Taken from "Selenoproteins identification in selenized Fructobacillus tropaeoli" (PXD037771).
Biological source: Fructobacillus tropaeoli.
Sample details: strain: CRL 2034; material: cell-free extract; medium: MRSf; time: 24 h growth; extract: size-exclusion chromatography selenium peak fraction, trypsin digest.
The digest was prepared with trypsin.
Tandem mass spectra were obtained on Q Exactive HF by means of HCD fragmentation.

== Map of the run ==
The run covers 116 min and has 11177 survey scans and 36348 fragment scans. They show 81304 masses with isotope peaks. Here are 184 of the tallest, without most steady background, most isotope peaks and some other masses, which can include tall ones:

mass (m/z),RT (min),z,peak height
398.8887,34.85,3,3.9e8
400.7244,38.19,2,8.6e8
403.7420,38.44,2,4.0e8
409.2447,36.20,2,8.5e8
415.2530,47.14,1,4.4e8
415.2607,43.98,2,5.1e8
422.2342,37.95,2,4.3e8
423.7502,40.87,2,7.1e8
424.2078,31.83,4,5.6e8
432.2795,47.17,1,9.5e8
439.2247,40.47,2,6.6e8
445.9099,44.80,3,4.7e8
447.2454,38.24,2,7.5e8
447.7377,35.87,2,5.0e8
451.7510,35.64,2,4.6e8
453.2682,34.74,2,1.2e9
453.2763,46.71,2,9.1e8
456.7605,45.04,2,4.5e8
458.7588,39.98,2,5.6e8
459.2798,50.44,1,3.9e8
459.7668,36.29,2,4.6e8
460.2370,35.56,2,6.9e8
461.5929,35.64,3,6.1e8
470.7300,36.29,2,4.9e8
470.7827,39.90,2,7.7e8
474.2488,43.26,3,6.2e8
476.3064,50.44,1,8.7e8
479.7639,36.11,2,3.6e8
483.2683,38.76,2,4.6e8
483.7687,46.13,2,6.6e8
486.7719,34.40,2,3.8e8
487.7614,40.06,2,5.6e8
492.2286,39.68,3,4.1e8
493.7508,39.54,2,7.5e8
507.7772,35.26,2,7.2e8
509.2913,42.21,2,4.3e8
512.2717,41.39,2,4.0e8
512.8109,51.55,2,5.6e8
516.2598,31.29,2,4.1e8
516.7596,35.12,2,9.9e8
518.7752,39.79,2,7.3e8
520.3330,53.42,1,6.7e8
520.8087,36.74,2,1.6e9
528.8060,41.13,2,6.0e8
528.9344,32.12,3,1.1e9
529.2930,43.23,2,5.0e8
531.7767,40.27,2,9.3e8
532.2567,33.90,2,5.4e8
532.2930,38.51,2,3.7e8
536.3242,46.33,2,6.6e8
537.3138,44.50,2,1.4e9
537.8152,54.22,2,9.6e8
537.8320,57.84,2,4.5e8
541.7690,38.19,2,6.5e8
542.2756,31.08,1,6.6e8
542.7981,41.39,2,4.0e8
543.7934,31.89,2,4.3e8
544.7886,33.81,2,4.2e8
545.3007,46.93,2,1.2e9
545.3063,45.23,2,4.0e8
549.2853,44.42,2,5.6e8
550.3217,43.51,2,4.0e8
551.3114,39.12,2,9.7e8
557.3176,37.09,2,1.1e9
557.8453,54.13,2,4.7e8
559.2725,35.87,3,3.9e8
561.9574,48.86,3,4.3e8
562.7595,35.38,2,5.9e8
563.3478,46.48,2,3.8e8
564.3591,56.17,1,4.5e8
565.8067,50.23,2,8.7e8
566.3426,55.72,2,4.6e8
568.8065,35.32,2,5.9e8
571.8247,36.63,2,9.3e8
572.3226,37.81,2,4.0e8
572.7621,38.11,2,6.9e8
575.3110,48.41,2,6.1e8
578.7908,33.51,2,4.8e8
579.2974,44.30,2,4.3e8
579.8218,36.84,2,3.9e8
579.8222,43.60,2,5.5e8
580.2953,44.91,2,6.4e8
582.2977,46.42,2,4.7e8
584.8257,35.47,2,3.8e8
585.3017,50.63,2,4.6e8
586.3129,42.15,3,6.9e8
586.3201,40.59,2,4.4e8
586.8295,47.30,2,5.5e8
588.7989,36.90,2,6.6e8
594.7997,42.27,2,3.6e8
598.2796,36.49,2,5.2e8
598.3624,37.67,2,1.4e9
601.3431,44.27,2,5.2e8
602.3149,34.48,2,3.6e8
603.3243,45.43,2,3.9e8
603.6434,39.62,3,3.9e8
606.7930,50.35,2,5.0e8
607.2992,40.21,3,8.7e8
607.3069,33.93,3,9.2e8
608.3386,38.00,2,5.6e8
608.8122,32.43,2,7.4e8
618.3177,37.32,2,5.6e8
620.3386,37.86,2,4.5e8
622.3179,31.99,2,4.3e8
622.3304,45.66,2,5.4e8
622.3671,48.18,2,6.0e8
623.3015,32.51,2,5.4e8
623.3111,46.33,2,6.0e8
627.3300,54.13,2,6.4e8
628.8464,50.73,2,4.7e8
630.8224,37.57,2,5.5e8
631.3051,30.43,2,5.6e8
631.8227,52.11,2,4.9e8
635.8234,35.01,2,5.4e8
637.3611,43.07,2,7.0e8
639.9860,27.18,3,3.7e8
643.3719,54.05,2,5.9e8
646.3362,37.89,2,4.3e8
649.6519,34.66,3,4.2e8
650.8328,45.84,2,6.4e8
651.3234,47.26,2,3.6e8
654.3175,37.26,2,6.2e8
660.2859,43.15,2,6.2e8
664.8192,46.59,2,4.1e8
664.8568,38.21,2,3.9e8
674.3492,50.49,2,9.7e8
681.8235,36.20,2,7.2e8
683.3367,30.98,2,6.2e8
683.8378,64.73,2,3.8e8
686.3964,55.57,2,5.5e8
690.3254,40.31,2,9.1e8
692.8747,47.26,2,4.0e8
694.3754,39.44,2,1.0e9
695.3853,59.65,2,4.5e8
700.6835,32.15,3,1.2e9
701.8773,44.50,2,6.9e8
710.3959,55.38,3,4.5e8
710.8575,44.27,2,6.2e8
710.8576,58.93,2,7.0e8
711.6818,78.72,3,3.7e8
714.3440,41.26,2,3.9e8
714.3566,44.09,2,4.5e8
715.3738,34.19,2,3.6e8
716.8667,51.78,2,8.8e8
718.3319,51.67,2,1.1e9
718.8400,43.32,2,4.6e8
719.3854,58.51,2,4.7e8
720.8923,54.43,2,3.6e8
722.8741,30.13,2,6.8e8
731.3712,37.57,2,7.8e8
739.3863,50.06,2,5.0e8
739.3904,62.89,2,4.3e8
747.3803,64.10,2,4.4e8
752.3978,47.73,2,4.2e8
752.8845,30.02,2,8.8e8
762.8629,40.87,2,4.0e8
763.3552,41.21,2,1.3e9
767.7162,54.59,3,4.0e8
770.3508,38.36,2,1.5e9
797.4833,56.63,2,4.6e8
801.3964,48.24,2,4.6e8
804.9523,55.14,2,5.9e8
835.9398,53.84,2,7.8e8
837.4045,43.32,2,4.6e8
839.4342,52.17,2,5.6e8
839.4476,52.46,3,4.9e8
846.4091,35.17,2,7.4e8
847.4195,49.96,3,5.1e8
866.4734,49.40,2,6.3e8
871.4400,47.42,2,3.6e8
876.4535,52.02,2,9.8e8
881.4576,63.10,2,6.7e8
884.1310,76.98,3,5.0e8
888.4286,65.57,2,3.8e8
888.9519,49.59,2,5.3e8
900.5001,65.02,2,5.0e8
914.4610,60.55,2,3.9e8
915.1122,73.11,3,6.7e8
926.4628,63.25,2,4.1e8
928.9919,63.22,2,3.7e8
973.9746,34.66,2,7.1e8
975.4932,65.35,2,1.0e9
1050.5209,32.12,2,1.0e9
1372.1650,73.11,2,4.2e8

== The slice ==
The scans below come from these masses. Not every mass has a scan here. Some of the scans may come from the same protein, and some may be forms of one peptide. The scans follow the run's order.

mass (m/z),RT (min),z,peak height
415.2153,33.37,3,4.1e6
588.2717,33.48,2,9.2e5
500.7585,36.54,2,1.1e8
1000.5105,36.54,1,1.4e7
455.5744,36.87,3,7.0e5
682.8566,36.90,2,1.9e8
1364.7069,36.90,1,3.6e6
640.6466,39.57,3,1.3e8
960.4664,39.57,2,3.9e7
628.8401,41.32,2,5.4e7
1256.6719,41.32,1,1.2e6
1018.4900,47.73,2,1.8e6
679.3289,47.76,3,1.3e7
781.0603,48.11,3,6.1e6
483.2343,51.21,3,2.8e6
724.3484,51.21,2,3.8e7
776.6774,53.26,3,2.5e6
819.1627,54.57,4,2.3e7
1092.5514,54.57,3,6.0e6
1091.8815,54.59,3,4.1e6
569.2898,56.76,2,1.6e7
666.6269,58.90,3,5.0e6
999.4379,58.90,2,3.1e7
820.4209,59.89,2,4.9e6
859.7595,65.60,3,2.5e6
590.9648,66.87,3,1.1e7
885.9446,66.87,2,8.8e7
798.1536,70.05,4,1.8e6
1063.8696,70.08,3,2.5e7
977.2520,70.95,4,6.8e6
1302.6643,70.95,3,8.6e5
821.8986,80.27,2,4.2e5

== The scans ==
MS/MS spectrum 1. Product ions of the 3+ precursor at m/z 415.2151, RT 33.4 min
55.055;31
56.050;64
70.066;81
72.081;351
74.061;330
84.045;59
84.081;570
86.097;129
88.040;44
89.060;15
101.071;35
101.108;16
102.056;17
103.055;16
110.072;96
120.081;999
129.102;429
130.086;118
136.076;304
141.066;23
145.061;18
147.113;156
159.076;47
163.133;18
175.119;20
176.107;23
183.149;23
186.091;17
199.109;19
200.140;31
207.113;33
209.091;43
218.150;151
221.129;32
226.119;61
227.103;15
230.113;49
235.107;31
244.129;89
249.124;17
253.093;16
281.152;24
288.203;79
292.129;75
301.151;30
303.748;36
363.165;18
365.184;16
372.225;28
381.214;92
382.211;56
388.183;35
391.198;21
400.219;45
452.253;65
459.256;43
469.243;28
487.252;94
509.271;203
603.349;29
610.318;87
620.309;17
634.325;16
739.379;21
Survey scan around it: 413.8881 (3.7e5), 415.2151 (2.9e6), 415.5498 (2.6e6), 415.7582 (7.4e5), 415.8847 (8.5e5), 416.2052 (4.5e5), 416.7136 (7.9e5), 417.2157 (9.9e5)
Candidate: DKSGVFTGAYAK
Probability: 0.99
Also possible: nothing close
Source protein: Leucine--tRNA ligase (leuS, A0ABN9YPF6)
Peak assignments: F immonium = 120.081, K-NH3 immonium = 84.081, y1-H2O = 129.102, V immonium = 72.081, y1^2+ = 74.061, Y immonium = 136.076, y5 = 509.271, y1 = 147.113, y2 = 218.150, y1-NH3 = 130.086, b5 = 487.252, y3 = 381.214, b2 = 244.129, y6 = 610.318, internal GAY = 292.129, y4 = 452.253, b2-H2O = 226.119, internal TGA = 230.113, internal TG = 159.076, a1 = 88.040, a5 = 459.256, b4 = 388.183, internal AY-CO = 207.113, internal FT-CO = 221.129, internal AY = 235.107, y2-H2O = 200.140, b5-H2O = 469.243, internal KSGV = 372.225, internal TG-H2O = 141.066, y7-H2O = 739.379, internal SGVF = 391.198, internal GAYA = 363.165, internal SG = 145.061, internal FT = 249.124, K immonium = 101.108, b6 = 634.325, b2-NH3 = 227.103

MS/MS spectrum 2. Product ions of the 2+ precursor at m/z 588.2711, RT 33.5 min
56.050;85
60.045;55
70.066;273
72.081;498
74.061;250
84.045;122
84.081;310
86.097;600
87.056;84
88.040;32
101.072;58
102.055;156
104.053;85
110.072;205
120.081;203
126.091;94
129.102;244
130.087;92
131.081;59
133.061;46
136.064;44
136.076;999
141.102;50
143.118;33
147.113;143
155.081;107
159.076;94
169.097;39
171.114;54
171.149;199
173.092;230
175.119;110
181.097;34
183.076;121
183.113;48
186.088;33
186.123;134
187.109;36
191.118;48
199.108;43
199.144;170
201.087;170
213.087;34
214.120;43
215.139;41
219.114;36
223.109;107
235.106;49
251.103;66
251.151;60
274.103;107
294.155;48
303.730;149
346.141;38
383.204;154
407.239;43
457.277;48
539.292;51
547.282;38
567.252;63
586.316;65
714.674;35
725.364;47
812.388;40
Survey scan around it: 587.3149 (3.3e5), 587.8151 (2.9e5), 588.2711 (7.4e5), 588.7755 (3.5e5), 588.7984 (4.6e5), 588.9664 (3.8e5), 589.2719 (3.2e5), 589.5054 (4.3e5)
Candidate: EAYSGEGVHIN
Probability: 0.80
Also possible: anything else, 0.20
Source protein: Leucine--tRNA ligase (leuS, A0ABN9YPF6), if the peptide is right
Peak assignments: Y immonium = 136.076, L/I immonium = 86.097, V immonium = 72.081, a2 = 173.092, H immonium = 110.072, b2 = 201.087, a1 = 102.055, y3 = 383.204, E-H2O immonium = 84.045, b2-H2O = 183.076, internal SGE = 274.103, internal YS-CO = 223.109, N immonium = 87.056, internal YS = 251.103, internal HI = 251.151, S immonium = 60.045, y5 = 539.292, internal AY = 235.106, internal GVH = 294.155, y7 = 725.364, y1 = 133.061, internal GVHI = 407.239, y8 = 812.388, b3-H2O = 346.141

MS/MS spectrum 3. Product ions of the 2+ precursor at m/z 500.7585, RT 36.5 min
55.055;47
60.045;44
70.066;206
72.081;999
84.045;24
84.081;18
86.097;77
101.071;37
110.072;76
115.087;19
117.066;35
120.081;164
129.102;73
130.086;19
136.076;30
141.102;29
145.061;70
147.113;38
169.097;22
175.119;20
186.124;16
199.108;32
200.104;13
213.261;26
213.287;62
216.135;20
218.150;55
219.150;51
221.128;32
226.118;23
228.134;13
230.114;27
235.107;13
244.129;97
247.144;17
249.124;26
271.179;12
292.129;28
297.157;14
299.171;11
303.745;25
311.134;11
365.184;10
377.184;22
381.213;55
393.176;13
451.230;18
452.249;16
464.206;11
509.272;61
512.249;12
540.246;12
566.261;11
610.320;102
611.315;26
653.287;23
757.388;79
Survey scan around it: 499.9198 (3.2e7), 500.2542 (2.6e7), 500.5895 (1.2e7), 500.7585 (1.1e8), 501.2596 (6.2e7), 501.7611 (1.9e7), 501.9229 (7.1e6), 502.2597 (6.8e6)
Against scan 1, the neutral mass is about 243.12 Da lighter. The peaks in common include that scan's y1, y2, y3, y4, y5 and y6. Shifted by that mass: that scan's b4 to 145.061 (b2 here), b5 to 244.129 (b3 here).
Candidate: SGVFTGAYAK
Probability: 0.99
Also possible: nothing close
Source protein: Leucine--tRNA ligase (leuS, A0ABN9YPF6)
Peak assignments: V immonium = 72.081, F immonium = 120.081, y6 = 610.320, b3 = 244.129, y7 = 757.388, y1-H2O = 129.102, b2 = 145.061, y5 = 509.272, y3 = 381.213, y2 = 218.150, internal VF-CO = 219.150, a1 = 60.045, y1 = 147.113, a2 = 117.066, internal FT-CO = 221.128, Y immonium = 136.076, internal GAY = 292.129, internal TGA = 230.114, internal FT = 249.124, b3-H2O = 226.118, internal FTGA = 377.184, a3 = 216.135, y1-NH3 = 130.086, K-NH3 immonium = 84.081, internal VF = 247.144, y4 = 452.249, internal AY = 235.107, internal TGAY = 393.176

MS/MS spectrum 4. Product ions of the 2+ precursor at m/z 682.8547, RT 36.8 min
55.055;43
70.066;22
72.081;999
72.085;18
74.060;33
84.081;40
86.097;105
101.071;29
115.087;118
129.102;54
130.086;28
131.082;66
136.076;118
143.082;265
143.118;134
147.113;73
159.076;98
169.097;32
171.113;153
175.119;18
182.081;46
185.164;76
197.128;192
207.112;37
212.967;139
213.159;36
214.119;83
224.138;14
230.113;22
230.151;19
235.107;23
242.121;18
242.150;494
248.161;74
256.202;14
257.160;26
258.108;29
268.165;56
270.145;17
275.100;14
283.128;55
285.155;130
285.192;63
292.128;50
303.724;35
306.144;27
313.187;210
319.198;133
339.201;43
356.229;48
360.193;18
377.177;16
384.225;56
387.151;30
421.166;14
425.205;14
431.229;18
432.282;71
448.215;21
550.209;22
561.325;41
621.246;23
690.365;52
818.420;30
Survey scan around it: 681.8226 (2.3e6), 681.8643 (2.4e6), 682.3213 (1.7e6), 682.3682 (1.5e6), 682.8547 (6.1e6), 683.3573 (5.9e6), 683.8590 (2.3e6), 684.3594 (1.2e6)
Candidate: AAVAAYQEEIATK
Probability: 0.99
Also possible: nothing close
Source protein: Leucine--tRNA ligase (leuS, A0ABN9YPF6)
Peak assignments: V immonium = 72.081, b3 = 242.150, b2 = 143.082, b4 = 313.187, internal AV = 171.113, internal AV-CO = 143.118, y3 = 319.198, a2 = 115.087, Y immonium = 136.076, L/I immonium = 86.097, y2 = 248.161, y1 = 147.113, y4 = 432.282, a4 = 285.192, b5 = 384.225, y1-H2O = 129.102, y6 = 690.365, internal YQ = 292.128, a5 = 356.229, y5 = 561.325, K-NH3 immonium = 84.081, internal AY-CO = 207.112, T immonium = 74.060, y7 = 818.420, internal QEE = 387.151, internal QE = 258.108, Q immonium = 101.071, y1-NH3 = 130.086, internal AAY = 306.144, internal AY = 235.107, internal QE-CO = 230.113, y2-H2O = 230.151, b3-H2O = 224.138

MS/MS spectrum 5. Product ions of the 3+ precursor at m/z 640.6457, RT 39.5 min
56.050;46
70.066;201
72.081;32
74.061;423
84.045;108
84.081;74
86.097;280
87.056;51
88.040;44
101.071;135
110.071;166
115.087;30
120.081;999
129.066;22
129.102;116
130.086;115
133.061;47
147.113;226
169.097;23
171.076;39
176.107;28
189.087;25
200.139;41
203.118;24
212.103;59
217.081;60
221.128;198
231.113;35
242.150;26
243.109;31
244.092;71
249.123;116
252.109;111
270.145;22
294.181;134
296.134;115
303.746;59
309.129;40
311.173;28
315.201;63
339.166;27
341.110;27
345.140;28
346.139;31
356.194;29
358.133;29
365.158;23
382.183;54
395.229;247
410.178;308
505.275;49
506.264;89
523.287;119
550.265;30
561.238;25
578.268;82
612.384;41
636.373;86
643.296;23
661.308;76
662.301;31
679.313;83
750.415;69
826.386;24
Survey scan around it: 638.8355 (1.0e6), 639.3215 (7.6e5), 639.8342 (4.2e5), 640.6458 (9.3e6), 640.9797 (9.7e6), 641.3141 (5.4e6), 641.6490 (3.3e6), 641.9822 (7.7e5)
Candidate: TGHNPATFTDQNIQTFK
Probability: 0.99
Also possible: nothing close
Source protein: Leucine--tRNA ligase (leuS, A0ABN9YPF6)
Peak assignments: F immonium = 120.081, y1^2+ = 74.061, b4 = 410.178, L/I immonium = 86.097, y3 = 395.229, y1 = 147.113, P immonium = 70.066, internal TF-CO = 221.128, H immonium = 110.071, Q immonium = 101.071, y2 = 294.181, y4 = 523.287, internal TF = 249.123, y1-H2O = 129.102, b3 = 296.134, y1-NH3 = 130.086, internal HN = 252.109, Q-NH3 immonium = 84.045, y4-NH3 = 506.264, y5 = 636.373, b7 = 679.313, b6 = 578.268, b7-H2O = 661.308, K-NH3 immonium = 84.081, internal DQ = 244.092, y6 = 750.415, internal TD = 217.081, internal NP = 212.103, a4 = 382.183, N immonium = 87.056, y4-H2O = 505.275, D immonium = 88.040, internal GHN = 309.129, internal TF-H2O = 231.113, internal QN = 243.109, internal QNI = 356.194, internal DQN = 358.133, internal TDQ = 345.140, internal IQ = 242.150, b6-NH3 = 561.238, internal TD-CO = 189.087, b8 = 826.386, internal PA = 169.097, internal PAT = 270.145

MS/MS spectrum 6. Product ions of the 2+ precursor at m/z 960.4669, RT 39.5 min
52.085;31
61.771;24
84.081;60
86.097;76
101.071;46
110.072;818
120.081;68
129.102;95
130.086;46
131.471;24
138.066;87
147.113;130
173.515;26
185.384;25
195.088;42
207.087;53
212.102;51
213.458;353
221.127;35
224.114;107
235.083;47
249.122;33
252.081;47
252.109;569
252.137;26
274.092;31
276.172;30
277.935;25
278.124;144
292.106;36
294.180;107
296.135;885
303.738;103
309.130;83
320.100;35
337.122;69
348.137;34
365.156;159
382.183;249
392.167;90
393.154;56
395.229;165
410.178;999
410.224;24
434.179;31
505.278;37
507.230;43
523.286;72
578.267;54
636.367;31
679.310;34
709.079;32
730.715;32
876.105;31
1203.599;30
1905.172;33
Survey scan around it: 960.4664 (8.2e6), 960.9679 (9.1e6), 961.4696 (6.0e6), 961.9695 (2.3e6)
Same neutral mass as scan 5, at another charge and at about the same time. Shared peaks include that scan's b4, b6, b7, y1, y2, y3, y4 and y5.
Candidate: TGHNPATFTDQNIQTFK
Probability: 0.99
Also possible: nothing close
Source protein: Leucine--tRNA ligase (leuS, A0ABN9YPF6)
Peak assignments: b4 = 410.178, b3 = 296.135, H immonium = 110.072, internal HN = 252.109, a4 = 382.183, y3 = 395.229, b3-H2O = 278.124, y1 = 147.113, y2 = 294.180, internal HN-CO = 224.114, y1-H2O = 129.102, b4-H2O = 392.167, internal GHN = 309.130, L/I immonium = 86.097, y4 = 523.286, F immonium = 120.081, K-NH3 immonium = 84.081, b4-NH3 = 393.154, b6 = 578.267, internal NP = 212.102, Q immonium = 101.071, y1-NH3 = 130.086, b5 = 507.230, internal GH = 195.088, y4-H2O = 505.278, internal TF-CO = 221.127, b7 = 679.310, internal TF = 249.122, y5 = 636.367, y2-H2O = 276.172

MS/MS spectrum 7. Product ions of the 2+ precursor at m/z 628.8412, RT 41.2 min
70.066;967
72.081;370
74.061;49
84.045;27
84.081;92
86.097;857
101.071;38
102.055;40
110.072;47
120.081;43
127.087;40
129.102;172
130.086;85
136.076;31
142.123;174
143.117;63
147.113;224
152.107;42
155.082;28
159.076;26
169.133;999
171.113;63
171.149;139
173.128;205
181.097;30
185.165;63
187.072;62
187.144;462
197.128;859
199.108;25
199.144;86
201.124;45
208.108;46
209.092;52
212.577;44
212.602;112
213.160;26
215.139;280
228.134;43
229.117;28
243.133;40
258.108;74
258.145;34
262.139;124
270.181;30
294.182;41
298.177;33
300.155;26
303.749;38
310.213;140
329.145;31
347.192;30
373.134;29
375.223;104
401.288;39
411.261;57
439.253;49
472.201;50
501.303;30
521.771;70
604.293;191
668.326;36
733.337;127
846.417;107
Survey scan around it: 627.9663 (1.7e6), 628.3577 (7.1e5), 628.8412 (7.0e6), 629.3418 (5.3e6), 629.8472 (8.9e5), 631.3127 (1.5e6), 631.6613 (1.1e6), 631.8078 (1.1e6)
Candidate: ITPVIEGGDIDK
Probability: 0.99
Also possible: nothing close
Source protein: Leucine--tRNA ligase (leuS, A0ABN9YPF6)
Peak assignments: P immonium = 70.066, b2-H2O = 197.128, L/I immonium = 86.097, a2 = 187.144, V immonium = 72.081, b2 = 215.139, y1 = 147.113, y6 = 604.293, y1-H2O = 129.102, internal PVI = 310.213, y7 = 733.337, y2 = 262.139, y8 = 846.417, y3 = 375.223, K-NH3 immonium = 84.081, y1-NH3 = 130.086, y10^2+ = 521.771, internal VI-CO = 185.165, internal TP-CO = 171.113, internal EG = 187.072, b4 = 411.261, T immonium = 74.061, internal PVIE = 439.253, internal DI-CO = 201.124, b3-H2O = 294.182, E immonium = 102.055, internal IE = 243.133, internal TPV = 298.177, internal TP-H2O = 181.097, internal DI = 229.117, E-H2O immonium = 84.045, internal VI = 213.160, internal IEG = 300.155, internal EG-CO = 159.076, internal TP = 199.108

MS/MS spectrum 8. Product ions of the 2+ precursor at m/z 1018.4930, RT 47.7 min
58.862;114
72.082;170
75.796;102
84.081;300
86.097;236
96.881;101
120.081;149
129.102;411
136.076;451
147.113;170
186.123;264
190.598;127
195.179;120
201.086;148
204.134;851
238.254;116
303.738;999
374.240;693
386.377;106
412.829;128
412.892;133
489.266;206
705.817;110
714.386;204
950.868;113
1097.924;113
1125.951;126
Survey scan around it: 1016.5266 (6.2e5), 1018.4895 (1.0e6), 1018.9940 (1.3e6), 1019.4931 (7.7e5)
Candidate: EAYSGEGVHINSGFVDGLGK
Probability: 0.90
Also possible: nothing close
Source protein: Leucine--tRNA ligase (leuS, A0ABN9YPF6)
Peak assignments: y2 = 204.134, y4 = 374.240, Y immonium = 136.076, y1-H2O = 129.102, K-NH3 immonium = 84.081, y2-H2O = 186.123, L/I immonium = 86.097, y5 = 489.266, V immonium = 72.082, y1 = 147.113, F immonium = 120.081, b2 = 201.086

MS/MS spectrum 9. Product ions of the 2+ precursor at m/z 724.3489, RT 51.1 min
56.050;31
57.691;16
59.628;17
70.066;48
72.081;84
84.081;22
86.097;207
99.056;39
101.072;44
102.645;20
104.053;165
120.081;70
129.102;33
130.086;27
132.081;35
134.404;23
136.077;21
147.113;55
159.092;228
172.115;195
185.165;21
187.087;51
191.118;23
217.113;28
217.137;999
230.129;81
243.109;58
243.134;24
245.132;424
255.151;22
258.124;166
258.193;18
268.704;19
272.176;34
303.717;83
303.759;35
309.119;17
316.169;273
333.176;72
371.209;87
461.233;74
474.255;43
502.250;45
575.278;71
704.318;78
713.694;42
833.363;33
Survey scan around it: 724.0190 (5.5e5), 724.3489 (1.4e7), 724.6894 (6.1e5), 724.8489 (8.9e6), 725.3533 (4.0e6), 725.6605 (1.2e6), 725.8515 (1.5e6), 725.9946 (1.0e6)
Candidate: MIAWLEENGAGEK
Probability: 0.99
Also possible: nothing close
Source protein: Leucine--tRNA ligase (leuS, A0ABN9YPF6)
Peak assignments: a2 = 217.137, b2 = 245.132, b3 = 316.169, W immonium = 159.092, L/I immonium = 86.097, internal AW = 258.124, M immonium = 104.053, internal IAW = 371.209, internal AW-CO = 230.129, y7 = 704.318, y5 = 461.233, y3 = 333.176, y6 = 575.278, internal NGA = 243.109, y1 = 147.113, b4 = 502.250, a4 = 474.255, y8 = 833.363, y1-H2O = 129.102, y1-NH3 = 130.086, internal LE = 243.134, K-NH3 immonium = 84.081

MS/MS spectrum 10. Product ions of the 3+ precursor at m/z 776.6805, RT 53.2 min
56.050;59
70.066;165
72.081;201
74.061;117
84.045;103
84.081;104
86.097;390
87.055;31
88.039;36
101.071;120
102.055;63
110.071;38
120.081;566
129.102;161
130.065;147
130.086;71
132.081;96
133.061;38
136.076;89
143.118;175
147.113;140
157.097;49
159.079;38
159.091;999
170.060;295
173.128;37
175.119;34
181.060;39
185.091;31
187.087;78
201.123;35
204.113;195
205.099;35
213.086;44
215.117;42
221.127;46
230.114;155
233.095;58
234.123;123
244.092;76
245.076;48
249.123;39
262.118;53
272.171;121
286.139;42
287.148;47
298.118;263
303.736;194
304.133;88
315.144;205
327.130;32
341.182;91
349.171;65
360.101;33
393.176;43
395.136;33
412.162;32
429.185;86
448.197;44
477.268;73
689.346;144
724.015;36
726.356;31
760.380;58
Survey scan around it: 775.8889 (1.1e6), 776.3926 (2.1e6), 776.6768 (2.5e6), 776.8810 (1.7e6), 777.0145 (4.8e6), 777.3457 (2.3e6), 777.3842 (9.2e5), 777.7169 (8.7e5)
Candidate: WQNFWDEDQTFAAPDKSDK
Probability: 0.90
Also possible: nothing close
Source protein: Leucine--tRNA ligase (leuS, A0ABN9YPF6)
Peak assignments: W immonium = 159.091, F immonium = 120.081, b2-NH3 = 298.118, b2 = 315.144, P immonium = 70.066, y1-H2O = 129.102, internal QT = 230.114, y6 = 689.346, y1 = 147.113, internal NF-CO = 234.123, Q immonium = 101.071, y1^2+ = 74.061, K-NH3 immonium = 84.081, E-H2O immonium = 84.045, internal PDK = 341.182, b3 = 429.185, internal DQ = 244.092, y4 = 477.268, y1-NH3 = 130.086, y3 = 349.171, E immonium = 102.055, y7 = 760.380, internal NF = 262.118, internal DE = 245.076, a2 = 287.148, internal TF-CO = 221.127, internal NFW = 448.197, internal PD = 213.086, internal TF = 249.123, D immonium = 88.039, internal DED = 360.101, b3-NH3 = 412.162, N immonium = 87.055, internal PD-CO = 185.091

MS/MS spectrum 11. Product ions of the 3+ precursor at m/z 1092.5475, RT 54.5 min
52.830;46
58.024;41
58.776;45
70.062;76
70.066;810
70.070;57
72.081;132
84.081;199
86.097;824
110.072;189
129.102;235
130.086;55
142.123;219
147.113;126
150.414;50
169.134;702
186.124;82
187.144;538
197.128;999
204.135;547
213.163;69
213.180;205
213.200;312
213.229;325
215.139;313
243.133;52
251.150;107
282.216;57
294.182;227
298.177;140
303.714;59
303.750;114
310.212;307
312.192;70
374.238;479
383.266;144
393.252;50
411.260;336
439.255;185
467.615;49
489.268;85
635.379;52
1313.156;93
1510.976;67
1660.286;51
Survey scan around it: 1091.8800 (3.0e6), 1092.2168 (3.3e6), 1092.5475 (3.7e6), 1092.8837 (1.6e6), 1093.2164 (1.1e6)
Candidate: ITPVIEGGDIDKEAYSGEGVHINSGFVDGLGK isolated at M+2
Probability: 0.55
Also possible: anything else, 0.45
Source protein: Leucine--tRNA ligase (leuS, A0ABN9YPF6), if the peptide is right
Peak assignments: b2-H2O = 197.128, L/I immonium = 86.097, P immonium = 70.066, y2 = 204.135, a2 = 187.144, y4 = 374.238, b4 = 411.260, b2 = 215.139, internal PVI = 310.212, y1-H2O = 129.102, b3-H2O = 294.182, K-NH3 immonium = 84.081, H immonium = 110.072, internal PVIE = 439.255, a4 = 383.266, internal TPV = 298.177, V immonium = 72.081, y1 = 147.113, internal HI = 251.150, y5 = 489.268, y2-H2O = 186.124, b3 = 312.192, y1-NH3 = 130.086, b6-H2O = 635.379, internal IE = 243.133, b4-H2O = 393.252

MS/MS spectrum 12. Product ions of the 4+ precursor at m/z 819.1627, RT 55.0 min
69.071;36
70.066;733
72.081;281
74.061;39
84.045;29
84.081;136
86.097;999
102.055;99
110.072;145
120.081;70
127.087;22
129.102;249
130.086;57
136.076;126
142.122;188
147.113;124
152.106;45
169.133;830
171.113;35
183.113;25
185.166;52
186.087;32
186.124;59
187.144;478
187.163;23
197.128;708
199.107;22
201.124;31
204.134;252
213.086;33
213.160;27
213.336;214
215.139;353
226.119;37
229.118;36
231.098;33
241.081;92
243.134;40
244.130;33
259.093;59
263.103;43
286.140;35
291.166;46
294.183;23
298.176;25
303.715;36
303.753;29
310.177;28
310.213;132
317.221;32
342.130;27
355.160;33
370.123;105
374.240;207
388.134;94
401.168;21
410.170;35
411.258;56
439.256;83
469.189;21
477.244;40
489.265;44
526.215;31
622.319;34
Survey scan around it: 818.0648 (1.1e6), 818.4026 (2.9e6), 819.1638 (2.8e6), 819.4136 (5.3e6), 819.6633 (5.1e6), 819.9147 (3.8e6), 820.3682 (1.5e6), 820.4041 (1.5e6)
Relative to scan 8, the neutral mass is about 1237.65 Da heavier. Shared peaks include that scan's y1, y2, y4 and y5.
Candidate: ITPVIEGGDIDKEAYSGEGVHINSGFVDGLGK
Probability: 0.90
Also possible: nothing close
Source protein: Leucine--tRNA ligase (leuS, A0ABN9YPF6)
Peak assignments: L/I immonium = 86.097, P immonium = 70.066, b2-H2O = 197.128, a2 = 187.144, b2 = 215.139, V immonium = 72.081, y2 = 204.134, y1-H2O = 129.102, y4 = 374.240, H immonium = 110.072, K-NH3 immonium = 84.081, internal PVI = 310.213, Y immonium = 136.076, y1 = 147.113, E immonium = 102.055, internal PVIE = 439.256, F immonium = 120.081, y2-H2O = 186.124, y1-NH3 = 130.086, b4 = 411.258, internal VI-CO = 185.166, y5 = 489.265, internal IE = 243.134, y1^2+ = 74.061, internal DI = 229.118, internal GL = 171.113, internal GDI = 286.140, y12^2+ = 622.319, internal DK = 244.130, y3 = 317.221, internal DI-CO = 201.124, E-H2O immonium = 84.045, internal VI = 213.160, internal TPV = 298.176, b3-H2O = 294.183, internal TP = 199.107, internal GDID = 401.168

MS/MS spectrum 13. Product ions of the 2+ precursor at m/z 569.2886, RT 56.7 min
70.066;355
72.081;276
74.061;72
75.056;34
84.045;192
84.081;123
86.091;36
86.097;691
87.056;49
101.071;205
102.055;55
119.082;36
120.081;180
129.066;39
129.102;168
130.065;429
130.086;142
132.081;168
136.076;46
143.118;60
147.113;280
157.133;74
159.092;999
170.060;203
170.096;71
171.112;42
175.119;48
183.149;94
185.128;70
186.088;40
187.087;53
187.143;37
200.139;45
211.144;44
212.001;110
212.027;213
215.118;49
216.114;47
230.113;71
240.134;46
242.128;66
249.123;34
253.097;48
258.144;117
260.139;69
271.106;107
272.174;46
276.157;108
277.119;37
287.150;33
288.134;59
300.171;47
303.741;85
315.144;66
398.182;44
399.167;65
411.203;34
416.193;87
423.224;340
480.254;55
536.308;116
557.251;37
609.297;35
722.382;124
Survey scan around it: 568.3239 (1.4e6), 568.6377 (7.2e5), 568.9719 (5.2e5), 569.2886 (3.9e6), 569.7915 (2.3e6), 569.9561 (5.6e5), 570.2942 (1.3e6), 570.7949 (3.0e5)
Candidate: WTQWIFEK
Probability: 0.99
Also possible: nothing close
Source protein: Leucine--tRNA ligase (leuS, A0ABN9YPF6)
Peak assignments: W immonium = 159.092, L/I immonium = 86.097, y3 = 423.224, y1 = 147.113, Q immonium = 101.071, E-H2O immonium = 84.045, F immonium = 120.081, y1-H2O = 129.102, y1-NH3 = 130.086, y5 = 722.382, K-NH3 immonium = 84.081, y2-H2O = 258.144, y4 = 536.308, y2 = 276.157, b3 = 416.193, T immonium = 74.061, internal TQ = 230.113, a2 = 260.139, internal QW = 315.144, b3-NH3 = 399.167, b2 = 288.134, E immonium = 102.055, internal WI = 300.171, internal WI-CO = 272.174, b3-H2O = 398.182, internal FE = 277.119, internal FE-CO = 249.123, internal QW-CO = 287.150

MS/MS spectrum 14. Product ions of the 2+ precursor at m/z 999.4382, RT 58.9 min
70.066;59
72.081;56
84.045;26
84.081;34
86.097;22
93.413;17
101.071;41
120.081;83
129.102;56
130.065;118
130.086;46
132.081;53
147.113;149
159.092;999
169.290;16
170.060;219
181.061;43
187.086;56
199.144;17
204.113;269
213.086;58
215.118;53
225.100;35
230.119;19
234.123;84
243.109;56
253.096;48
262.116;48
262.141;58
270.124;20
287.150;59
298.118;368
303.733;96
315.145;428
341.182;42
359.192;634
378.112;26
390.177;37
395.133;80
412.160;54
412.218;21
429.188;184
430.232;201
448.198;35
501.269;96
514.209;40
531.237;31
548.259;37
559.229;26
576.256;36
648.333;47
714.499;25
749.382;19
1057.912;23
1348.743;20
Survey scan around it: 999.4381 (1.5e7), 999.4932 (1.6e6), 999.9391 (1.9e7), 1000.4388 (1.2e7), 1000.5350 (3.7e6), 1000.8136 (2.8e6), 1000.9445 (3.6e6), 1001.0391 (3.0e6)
Against scan 10, the neutral mass is about 330.16 Da lighter. Recurring here: scan 10's b2, b3 and y1. Moved by the same mass: scan 10's y6 to 359.192 (y3 here), y7 to 430.232 (y4 here).
Candidate: WQNFWDEDQTFAAPDK
Probability: 0.99
Also possible: nothing close
Source protein: Leucine--tRNA ligase (leuS, A0ABN9YPF6)
Peak assignments: W immonium = 159.092, y3 = 359.192, b2 = 315.145, b2-NH3 = 298.118, y4 = 430.232, b3 = 429.188, y1 = 147.113, y5 = 501.269, F immonium = 120.081, a2 = 287.150, P immonium = 70.066, y2 = 262.141, internal PD = 213.086, internal QN = 243.109, y1-H2O = 129.102, b3-NH3 = 412.160, y6 = 648.333, y1-NH3 = 130.086, y3-H2O = 341.182, Q immonium = 101.071, a4 = 548.259, internal QNF = 390.177, b4 = 576.256, internal NFW = 448.198, K-NH3 immonium = 84.081, b4-NH3 = 559.229, E-H2O immonium = 84.045, y4-H2O = 412.218, y7 = 749.382

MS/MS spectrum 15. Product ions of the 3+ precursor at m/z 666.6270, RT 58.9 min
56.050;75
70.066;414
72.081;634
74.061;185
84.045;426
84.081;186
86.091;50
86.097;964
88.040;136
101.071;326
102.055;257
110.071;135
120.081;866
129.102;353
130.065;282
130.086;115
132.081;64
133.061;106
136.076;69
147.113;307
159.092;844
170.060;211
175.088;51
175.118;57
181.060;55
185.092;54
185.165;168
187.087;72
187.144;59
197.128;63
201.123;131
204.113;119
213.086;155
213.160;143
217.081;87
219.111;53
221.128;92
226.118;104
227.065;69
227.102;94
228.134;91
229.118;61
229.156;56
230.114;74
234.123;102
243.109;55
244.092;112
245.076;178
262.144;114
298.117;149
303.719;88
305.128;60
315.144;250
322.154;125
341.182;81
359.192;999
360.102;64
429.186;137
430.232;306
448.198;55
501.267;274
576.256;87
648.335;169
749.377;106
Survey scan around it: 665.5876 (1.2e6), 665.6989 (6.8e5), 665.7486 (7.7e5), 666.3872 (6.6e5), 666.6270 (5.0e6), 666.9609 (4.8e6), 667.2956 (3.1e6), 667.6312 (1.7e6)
The same neutral mass as scan 14, at another charge and at about the same time. The peaks in common include scan 14's b4, y1, y2, y3, y4, y5, y6 and y7.
Candidate: WQNFWDEDQTFAAPDK
Probability: 0.99
Also possible: nothing close
Source protein: Leucine--tRNA ligase (leuS, A0ABN9YPF6)
Peak assignments: y3 = 359.192, F immonium = 120.081, W immonium = 159.092, E-H2O immonium = 84.045, P immonium = 70.066, y1-H2O = 129.102, Q immonium = 101.071, y1 = 147.113, y4 = 430.232, y5 = 501.267, E immonium = 102.055, b2 = 315.144, K-NH3 immonium = 84.081, y1^2+ = 74.061, internal DE = 245.076, y6 = 648.335, internal PD = 213.086, b2-NH3 = 298.117, b3 = 429.186, D immonium = 88.040, y1-NH3 = 130.086, y2 = 262.144, internal DQ = 244.092, y7 = 749.377, internal DE-CO = 217.081, b4 = 576.256, y3-H2O = 341.182, internal QT = 230.114, internal DE-H2O = 227.065, internal DED = 360.102, internal NFW = 448.198, internal QN = 243.109, internal PD-CO = 185.092, internal FA = 219.111

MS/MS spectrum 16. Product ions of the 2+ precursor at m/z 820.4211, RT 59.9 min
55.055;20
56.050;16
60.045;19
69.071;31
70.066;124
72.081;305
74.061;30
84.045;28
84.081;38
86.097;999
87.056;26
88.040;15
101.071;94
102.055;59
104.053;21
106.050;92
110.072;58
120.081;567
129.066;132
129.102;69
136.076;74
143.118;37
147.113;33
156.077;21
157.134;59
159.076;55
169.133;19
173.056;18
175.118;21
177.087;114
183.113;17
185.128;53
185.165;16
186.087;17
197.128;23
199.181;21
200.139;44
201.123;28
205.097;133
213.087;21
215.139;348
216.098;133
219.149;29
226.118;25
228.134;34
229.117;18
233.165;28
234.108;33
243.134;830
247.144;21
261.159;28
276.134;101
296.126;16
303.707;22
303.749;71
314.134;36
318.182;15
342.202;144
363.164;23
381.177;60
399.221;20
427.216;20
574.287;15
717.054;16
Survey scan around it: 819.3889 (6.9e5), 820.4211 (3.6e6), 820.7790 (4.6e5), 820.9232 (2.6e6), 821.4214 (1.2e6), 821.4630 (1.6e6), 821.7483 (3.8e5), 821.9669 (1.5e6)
Candidate: IEVFSTRPDTLFGAS
Probability: 0.40
Also possible: anything else, 0.60
Source protein: Leucine--tRNA ligase (leuS, A0ABN9YPF6), if the peptide is right
Peak assignments: L/I immonium = 86.097, b2 = 243.134, F immonium = 120.081, a2 = 215.139, V immonium = 72.081, b3 = 342.202, internal FG = 205.097, y3-H2O = 216.098, internal GA = 129.066, P immonium = 70.066, y2 = 177.087, internal FGA = 276.134, internal GA-CO = 101.071, y1 = 106.050, y4 = 381.177, E immonium = 102.055, y2-H2O = 159.076, internal PDT = 314.134, y3 = 234.108, T immonium = 74.061, internal VF-CO = 219.149, internal LF-CO = 233.165, E-H2O immonium = 84.045, internal LF = 261.159, internal EV-CO = 201.123, y4-H2O = 363.164, internal PD = 213.087, internal VF = 247.144, internal PDTL = 427.216, S immonium = 60.045, internal EV = 229.117, internal PDT-H2O = 296.126, y1-H2O = 88.040, internal LFG = 318.182, internal PDTLF = 574.287

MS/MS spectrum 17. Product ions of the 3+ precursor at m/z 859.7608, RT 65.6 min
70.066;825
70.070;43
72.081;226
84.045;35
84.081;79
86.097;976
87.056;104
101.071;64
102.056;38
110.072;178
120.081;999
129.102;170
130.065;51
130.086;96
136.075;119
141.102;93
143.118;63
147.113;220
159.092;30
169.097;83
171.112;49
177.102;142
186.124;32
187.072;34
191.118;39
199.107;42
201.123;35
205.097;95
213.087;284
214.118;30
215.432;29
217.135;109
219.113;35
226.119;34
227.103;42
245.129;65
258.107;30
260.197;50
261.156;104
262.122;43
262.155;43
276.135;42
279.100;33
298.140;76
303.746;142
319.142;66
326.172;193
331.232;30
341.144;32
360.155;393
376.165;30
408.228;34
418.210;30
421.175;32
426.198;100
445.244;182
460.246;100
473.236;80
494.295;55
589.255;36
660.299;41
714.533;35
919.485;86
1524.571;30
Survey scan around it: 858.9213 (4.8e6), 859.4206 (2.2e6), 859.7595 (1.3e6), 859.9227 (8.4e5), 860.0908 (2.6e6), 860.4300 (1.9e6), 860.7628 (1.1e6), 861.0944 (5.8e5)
Candidate: GFNVLHPM(ox)GWDAFGLPAEQYALK
Probability: 0.90
Also possible: nothing close
Source protein: Leucine--tRNA ligase (leuS, A0ABN9YPF6)
Peak assignments: F immonium = 120.081, L/I immonium = 86.097, P immonium = 70.066, V immonium = 72.081, y1 = 147.113, b6-NH3^2+ = 326.172, H immonium = 110.072, y1-H2O = 129.102, a2 = 177.102, Y immonium = 136.075, N immonium = 87.056, y8^2+ = 460.246, internal PAEQ = 426.198, y1-NH3 = 130.086, b2 = 205.097, internal PA-CO = 141.102, y8 = 919.485, internal PA = 169.097, K-NH3 immonium = 84.081, internal PAE = 298.140, b3 = 319.142, Q immonium = 101.071, internal GL-CO = 143.118, y4 = 494.295, y2 = 260.197, internal GL = 171.112, internal AFG = 276.135, internal PAEQYA = 660.299, internal AF-CO = 191.118, E immonium = 102.056, E-H2O immonium = 84.045, internal AF = 219.113, internal DA = 187.072, internal NV-CO = 186.124, internal EQY = 421.175, internal NV = 214.118, y3 = 331.232, b4 = 418.210, internal EQ = 258.107, W immonium = 159.092

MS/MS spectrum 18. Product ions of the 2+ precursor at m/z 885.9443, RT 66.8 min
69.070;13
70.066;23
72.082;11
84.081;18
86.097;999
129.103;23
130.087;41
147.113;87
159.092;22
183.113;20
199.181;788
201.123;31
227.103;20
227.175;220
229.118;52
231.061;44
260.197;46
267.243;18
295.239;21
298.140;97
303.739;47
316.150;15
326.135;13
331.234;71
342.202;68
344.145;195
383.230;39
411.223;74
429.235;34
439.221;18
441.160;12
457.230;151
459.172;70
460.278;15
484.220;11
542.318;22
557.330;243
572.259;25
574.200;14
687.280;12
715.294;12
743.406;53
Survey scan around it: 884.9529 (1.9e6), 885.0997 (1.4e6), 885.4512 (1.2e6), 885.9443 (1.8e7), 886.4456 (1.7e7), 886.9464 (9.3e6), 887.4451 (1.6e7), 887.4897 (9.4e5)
Candidate: LIDDLDDLDWPEAIK
Probability: 0.99
Also possible: nothing close
Source protein: Leucine--tRNA ligase (leuS, A0ABN9YPF6)
Peak assignments: L/I immonium = 86.097, a2 = 199.181, y5 = 557.330, b2 = 227.175, internal IDD = 344.145, b4 = 457.230, internal PEA = 298.140, y1 = 147.113, internal PEAI = 411.223, y3 = 331.234, internal DDLD = 459.172, b3 = 342.202, y6 = 743.406, internal ID = 229.118, y2 = 260.197, internal DD = 231.061, y1-NH3 = 130.087, a4 = 429.235, internal ID-CO = 201.123, y1-H2O = 129.103, P immonium = 70.066, W immonium = 159.092, internal PE = 227.103, b4-H2O = 439.221, K-NH3 immonium = 84.081, y4 = 460.278, internal WPEA = 484.220

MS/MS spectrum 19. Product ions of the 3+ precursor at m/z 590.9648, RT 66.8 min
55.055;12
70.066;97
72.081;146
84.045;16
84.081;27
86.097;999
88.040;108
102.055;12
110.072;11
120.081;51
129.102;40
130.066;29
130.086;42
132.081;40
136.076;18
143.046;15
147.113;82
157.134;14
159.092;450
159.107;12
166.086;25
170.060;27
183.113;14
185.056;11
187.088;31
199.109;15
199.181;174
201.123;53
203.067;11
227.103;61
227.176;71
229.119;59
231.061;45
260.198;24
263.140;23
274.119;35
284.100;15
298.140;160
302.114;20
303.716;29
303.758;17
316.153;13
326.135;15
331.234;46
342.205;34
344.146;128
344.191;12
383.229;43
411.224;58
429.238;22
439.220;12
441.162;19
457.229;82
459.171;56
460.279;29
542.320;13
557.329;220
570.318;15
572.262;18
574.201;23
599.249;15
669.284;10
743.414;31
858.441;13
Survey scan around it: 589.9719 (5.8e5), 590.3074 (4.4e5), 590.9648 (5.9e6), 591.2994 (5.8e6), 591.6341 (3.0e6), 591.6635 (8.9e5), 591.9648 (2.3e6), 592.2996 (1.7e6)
Same neutral mass as scan 18, at another charge and at about the same time. Recurring here: scan 18's b3, b4, y1, y2, y3, y4, y5 and y6.
Candidate: LIDDLDDLDWPEAIK
Probability: 0.99
Also possible: nothing close
Source protein: Leucine--tRNA ligase (leuS, A0ABN9YPF6)
Peak assignments: L/I immonium = 86.097, W immonium = 159.092, y5 = 557.329, a2 = 199.181, internal PEA = 298.140, internal IDD = 344.146, D immonium = 88.040, P immonium = 70.066, b4 = 457.229, y1 = 147.113, b2 = 227.176, internal PE = 227.103, internal ID = 229.119, internal PEAI = 411.224, internal DDLD = 459.171, internal ID-CO = 201.123, y3 = 331.234, internal DD = 231.061, y1-NH3 = 130.086, y1-H2O = 129.102, internal DW-CO = 274.119, b3 = 342.205, y6 = 743.414, y4 = 460.279, K-NH3 immonium = 84.081, y2 = 260.198, a4 = 429.238, internal DW = 302.114, E-H2O immonium = 84.045, b5 = 570.318, internal PE-CO = 199.109, y7 = 858.441, a5 = 542.320, E immonium = 102.055, b4-H2O = 439.220, internal DD-CO = 203.067

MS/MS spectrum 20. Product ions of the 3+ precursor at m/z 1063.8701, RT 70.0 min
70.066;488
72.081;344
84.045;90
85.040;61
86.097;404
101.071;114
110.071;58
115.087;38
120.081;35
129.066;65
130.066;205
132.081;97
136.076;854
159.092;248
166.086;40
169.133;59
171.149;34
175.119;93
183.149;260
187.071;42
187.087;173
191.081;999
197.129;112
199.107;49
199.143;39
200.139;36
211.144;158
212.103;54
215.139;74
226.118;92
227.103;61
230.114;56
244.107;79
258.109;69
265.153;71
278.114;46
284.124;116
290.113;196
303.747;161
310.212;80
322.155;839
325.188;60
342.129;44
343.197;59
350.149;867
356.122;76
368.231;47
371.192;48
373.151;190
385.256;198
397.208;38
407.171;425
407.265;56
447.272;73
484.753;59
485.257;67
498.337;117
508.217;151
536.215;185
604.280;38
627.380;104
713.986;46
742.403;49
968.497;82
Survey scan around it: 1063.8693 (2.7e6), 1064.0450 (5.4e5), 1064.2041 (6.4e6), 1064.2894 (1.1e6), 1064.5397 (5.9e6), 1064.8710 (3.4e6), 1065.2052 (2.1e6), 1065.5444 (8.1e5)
Candidate: YWGEPIPVIHWEDGTQTLVPEDELPLR
Probability: 0.90
Also possible: nothing close
Source protein: Leucine--tRNA ligase (leuS, A0ABN9YPF6)
Peak assignments: b2 = 350.149, Y immonium = 136.076, a2 = 322.155, P immonium = 70.066, b3 = 407.171, L/I immonium = 86.097, V immonium = 72.081, internal PI-CO = 183.149, W immonium = 159.092, y3 = 385.256, internal WGE = 373.151, b4 = 536.215, internal PI = 211.144, a4 = 508.217, y4 = 498.337, internal GEP = 284.124, Q immonium = 101.071, internal PV = 197.129, y5 = 627.380, y1 = 175.119, E-H2O immonium = 84.045, y8 = 968.497, internal IPV = 310.212, internal WG = 244.107, internal TL = 215.139, internal PVIH = 447.272, y8^2+ iso1 = 485.257, internal EP = 227.103, internal QTL-H2O = 325.188, internal QTL = 343.197, internal PV-CO = 169.133, y8^2+ = 484.753, H immonium = 110.071, internal TQ = 230.114, internal PIPV = 407.265, internal TQ-H2O = 212.103, internal EP-CO = 199.107, y6 = 742.403, y3-NH3 = 368.231, internal PED = 342.129, internal GE = 187.071, internal GEPI = 397.208

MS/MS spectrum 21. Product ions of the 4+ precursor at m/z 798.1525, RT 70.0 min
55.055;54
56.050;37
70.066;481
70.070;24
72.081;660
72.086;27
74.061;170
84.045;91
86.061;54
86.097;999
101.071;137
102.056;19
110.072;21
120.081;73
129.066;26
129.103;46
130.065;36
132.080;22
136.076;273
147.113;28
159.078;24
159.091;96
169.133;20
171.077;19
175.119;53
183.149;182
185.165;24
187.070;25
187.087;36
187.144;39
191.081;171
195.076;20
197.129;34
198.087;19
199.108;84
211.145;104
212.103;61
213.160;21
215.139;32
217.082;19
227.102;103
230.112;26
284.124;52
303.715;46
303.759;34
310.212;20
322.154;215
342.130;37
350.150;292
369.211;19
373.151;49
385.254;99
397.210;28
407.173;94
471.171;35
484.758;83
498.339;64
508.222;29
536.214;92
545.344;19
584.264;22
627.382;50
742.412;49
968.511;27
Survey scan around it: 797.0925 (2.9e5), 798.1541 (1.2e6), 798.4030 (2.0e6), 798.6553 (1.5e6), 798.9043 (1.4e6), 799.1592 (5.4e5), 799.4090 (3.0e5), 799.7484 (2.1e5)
Same neutral mass as scan 20, at another charge and at about the same time. Shared peaks include that scan's b4, y1, y3, y4, y5, y6, y8 and y8^2+.
Candidate: YWGEPIPVIHWEDGTQTLVPEDELPLR
Probability: 0.90
Also possible: nothing close
Source protein: Leucine--tRNA ligase (leuS, A0ABN9YPF6)
Peak assignments: L/I immonium = 86.097, V immonium = 72.081, P immonium = 70.066, b2 = 350.150, Y immonium = 136.076, a2 = 322.154, internal PI-CO = 183.149, T immonium = 74.061, Q immonium = 101.071, internal PI = 211.145, internal EP = 227.102, y3 = 385.254, W immonium = 159.091, b3 = 407.173, b4 = 536.214, E-H2O immonium = 84.045, internal EP-CO = 199.108, y8^2+ = 484.758, y4 = 498.339, internal TQ-H2O = 212.103, y1 = 175.119, internal GEP = 284.124, y5 = 627.382, internal WGE = 373.151, y6 = 742.412, internal TL-CO = 187.144, internal PED = 342.130, internal PEDE = 471.171, internal PV = 197.129, internal TL = 215.139, a4 = 508.222, internal GEPI = 397.210, y8 = 968.511, internal TQ = 230.112, internal GE = 187.070, internal GT = 159.078, internal VI-CO = 185.165, internal VI = 213.160, H immonium = 110.072, internal PV-CO = 169.133, internal IPV = 310.212, E immonium = 102.056

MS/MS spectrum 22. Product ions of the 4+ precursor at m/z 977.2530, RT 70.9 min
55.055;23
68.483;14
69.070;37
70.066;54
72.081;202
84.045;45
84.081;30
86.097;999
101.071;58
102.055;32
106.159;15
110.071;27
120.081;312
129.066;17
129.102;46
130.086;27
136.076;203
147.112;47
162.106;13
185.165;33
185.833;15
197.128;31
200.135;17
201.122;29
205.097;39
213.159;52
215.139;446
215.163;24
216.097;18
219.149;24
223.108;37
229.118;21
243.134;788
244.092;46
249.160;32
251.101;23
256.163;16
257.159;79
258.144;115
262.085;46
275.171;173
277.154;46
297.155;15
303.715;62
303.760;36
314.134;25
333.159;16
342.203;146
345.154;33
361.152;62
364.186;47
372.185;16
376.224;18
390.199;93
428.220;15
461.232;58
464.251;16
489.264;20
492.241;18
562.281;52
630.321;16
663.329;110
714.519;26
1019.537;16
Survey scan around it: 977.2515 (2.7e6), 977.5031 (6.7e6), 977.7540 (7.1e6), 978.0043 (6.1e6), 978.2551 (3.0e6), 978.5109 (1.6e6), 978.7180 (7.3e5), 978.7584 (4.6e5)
Candidate: IEVFSTRPDTLFGASYLVLSPEHDLVDQITTADQK
Probability: 0.90
Also possible: nothing close
Source protein: Leucine--tRNA ligase (leuS, A0ABN9YPF6)
Peak assignments: L/I immonium = 86.097, b2 = 243.134, a2 = 215.139, F immonium = 120.081, Y immonium = 136.076, V immonium = 72.081, y2 = 275.171, b3 = 342.203, y2-NH3 = 258.144, y6 = 663.329, y3 = 390.199, y2-H2O = 257.159, y4 = 461.232, Q immonium = 101.071, P immonium = 70.066, internal LV = 213.159, y5 = 562.281, internal SYL = 364.186, y1 = 147.112, y1-H2O = 129.102, internal DQ = 244.092, internal YL = 277.154, E-H2O immonium = 84.045, internal FG = 205.097, internal SY-CO = 223.108, internal LV-CO = 185.165, internal YL-CO = 249.160, E immonium = 102.055, K-NH3 immonium = 84.081, internal LS = 201.122, y1-NH3 = 130.086, H immonium = 110.071, internal PDT = 314.134, internal SY = 251.101, internal EV = 229.118, b4 = 489.264, internal GAS = 216.097, internal YLV = 376.224, internal GA = 129.066, y3-H2O = 372.185

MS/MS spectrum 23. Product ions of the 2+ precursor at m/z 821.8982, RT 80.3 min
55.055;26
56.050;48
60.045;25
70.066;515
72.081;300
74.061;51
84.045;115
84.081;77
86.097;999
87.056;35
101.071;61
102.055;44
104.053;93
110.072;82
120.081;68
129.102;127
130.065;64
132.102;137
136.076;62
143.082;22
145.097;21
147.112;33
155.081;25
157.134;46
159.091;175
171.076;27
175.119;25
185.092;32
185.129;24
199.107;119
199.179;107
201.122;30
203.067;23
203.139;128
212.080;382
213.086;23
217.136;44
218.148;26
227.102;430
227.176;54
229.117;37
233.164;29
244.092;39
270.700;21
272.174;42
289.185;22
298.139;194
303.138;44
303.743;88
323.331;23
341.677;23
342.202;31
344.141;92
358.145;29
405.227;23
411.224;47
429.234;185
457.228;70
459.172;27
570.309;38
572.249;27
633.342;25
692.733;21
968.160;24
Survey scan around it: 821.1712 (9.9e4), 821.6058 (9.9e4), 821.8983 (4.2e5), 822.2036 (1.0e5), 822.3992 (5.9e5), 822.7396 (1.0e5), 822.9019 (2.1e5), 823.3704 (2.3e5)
Compared with scan 19, the neutral mass is about 128.09 Da lighter. Shared peaks include scan 19's b2, b3, b4 and b5. Moved by the same mass: that scan's y2 to 132.102 (y1 here), y3 to 203.139 (y2 here), y5 to 429.234 (y4 here).
Candidate: LIDDLDDLDWPEAI
Probability: 0.85
Also possible: anything else, 0.15
Source protein: Leucine--tRNA ligase (leuS, A0ABN9YPF6)
Peak assignments: L/I immonium = 86.097, P immonium = 70.066, internal PE = 227.102, internal PEA = 298.139, y4 = 429.234, W immonium = 159.091, y1 = 132.102, y2 = 203.139, internal PE-CO = 199.107, E-H2O immonium = 84.045, a2 = 199.179, b4 = 457.228, b2 = 227.176, y4-H2O = 411.224, E immonium = 102.055, b5 = 570.309, internal ID = 229.117, b3 = 342.202, internal ID-CO = 201.122, internal DDLD = 459.172, y2-H2O = 185.129

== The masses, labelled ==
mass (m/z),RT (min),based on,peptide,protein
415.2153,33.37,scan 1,DKSGVFTGAYAK,leuS
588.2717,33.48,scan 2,EAYSGEGVHIN (uncertain),"leuS, if the peptide is right"
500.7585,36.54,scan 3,SGVFTGAYAK,leuS
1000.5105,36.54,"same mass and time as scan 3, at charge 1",SGVFTGAYAK,leuS
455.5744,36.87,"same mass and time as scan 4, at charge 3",AAVAAYQEEIATK,leuS
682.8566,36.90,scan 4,AAVAAYQEEIATK,leuS
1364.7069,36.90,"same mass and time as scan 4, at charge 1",AAVAAYQEEIATK,leuS
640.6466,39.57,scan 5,TGHNPATFTDQNIQTFK,leuS
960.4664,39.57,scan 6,TGHNPATFTDQNIQTFK,leuS
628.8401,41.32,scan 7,ITPVIEGGDIDK,leuS
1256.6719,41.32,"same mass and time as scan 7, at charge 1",ITPVIEGGDIDK,leuS
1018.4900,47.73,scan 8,EAYSGEGVHINSGFVDGLGK,leuS
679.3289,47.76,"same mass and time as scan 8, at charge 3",EAYSGEGVHINSGFVDGLGK,leuS
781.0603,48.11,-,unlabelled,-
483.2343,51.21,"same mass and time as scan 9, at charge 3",MIAWLEENGAGEK,leuS
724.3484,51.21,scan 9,MIAWLEENGAGEK,leuS
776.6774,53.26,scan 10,WQNFWDEDQTFAAPDKSDK,leuS
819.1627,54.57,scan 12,ITPVIEGGDIDKEAYSGEGVHINSGFVDGLGK,leuS
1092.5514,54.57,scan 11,ITPVIEGGDIDKEAYSGEGVHINSGFVDGLGK isolated at M+2 (uncertain),"leuS, if the peptide is right"
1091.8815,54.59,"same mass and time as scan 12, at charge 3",ITPVIEGGDIDKEAYSGEGVHINSGFVDGLGK,leuS
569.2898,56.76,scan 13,WTQWIFEK,leuS
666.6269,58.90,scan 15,WQNFWDEDQTFAAPDK,leuS
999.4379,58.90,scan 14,WQNFWDEDQTFAAPDK,leuS
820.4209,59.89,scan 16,IEVFSTRPDTLFGAS (only a guess),"leuS, if the peptide is right"
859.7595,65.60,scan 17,GFNVLHPM(ox)GWDAFGLPAEQYALK,leuS
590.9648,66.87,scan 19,LIDDLDDLDWPEAIK,leuS
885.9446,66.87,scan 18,LIDDLDDLDWPEAIK,leuS
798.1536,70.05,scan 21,YWGEPIPVIHWEDGTQTLVPEDELPLR,leuS
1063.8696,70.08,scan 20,YWGEPIPVIHWEDGTQTLVPEDELPLR,leuS
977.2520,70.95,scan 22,IEVFSTRPDTLFGASYLVLSPEHDLVDQITTADQK,leuS
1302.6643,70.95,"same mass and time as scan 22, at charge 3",IEVFSTRPDTLFGASYLVLSPEHDLVDQITTADQK,leuS
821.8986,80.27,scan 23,LIDDLDDLDWPEAI,leuS

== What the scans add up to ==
- Scans 1, 3, 4, 5, 6, 7, 8, 9, 10, 12, 13, 14, 15, 17, 18, 19, 20, 21, 22 and 23: 16 peptides of Leucine--tRNA ligase (leuS, A0ABN9YPF6). These scans cover residues 12-30, 69-108, 134-141, 204-218, 245-292, 303-314, 360-391, 398-410 and 426-452 of its 810 residues. Scans 2, 11 and 16 may belong here too.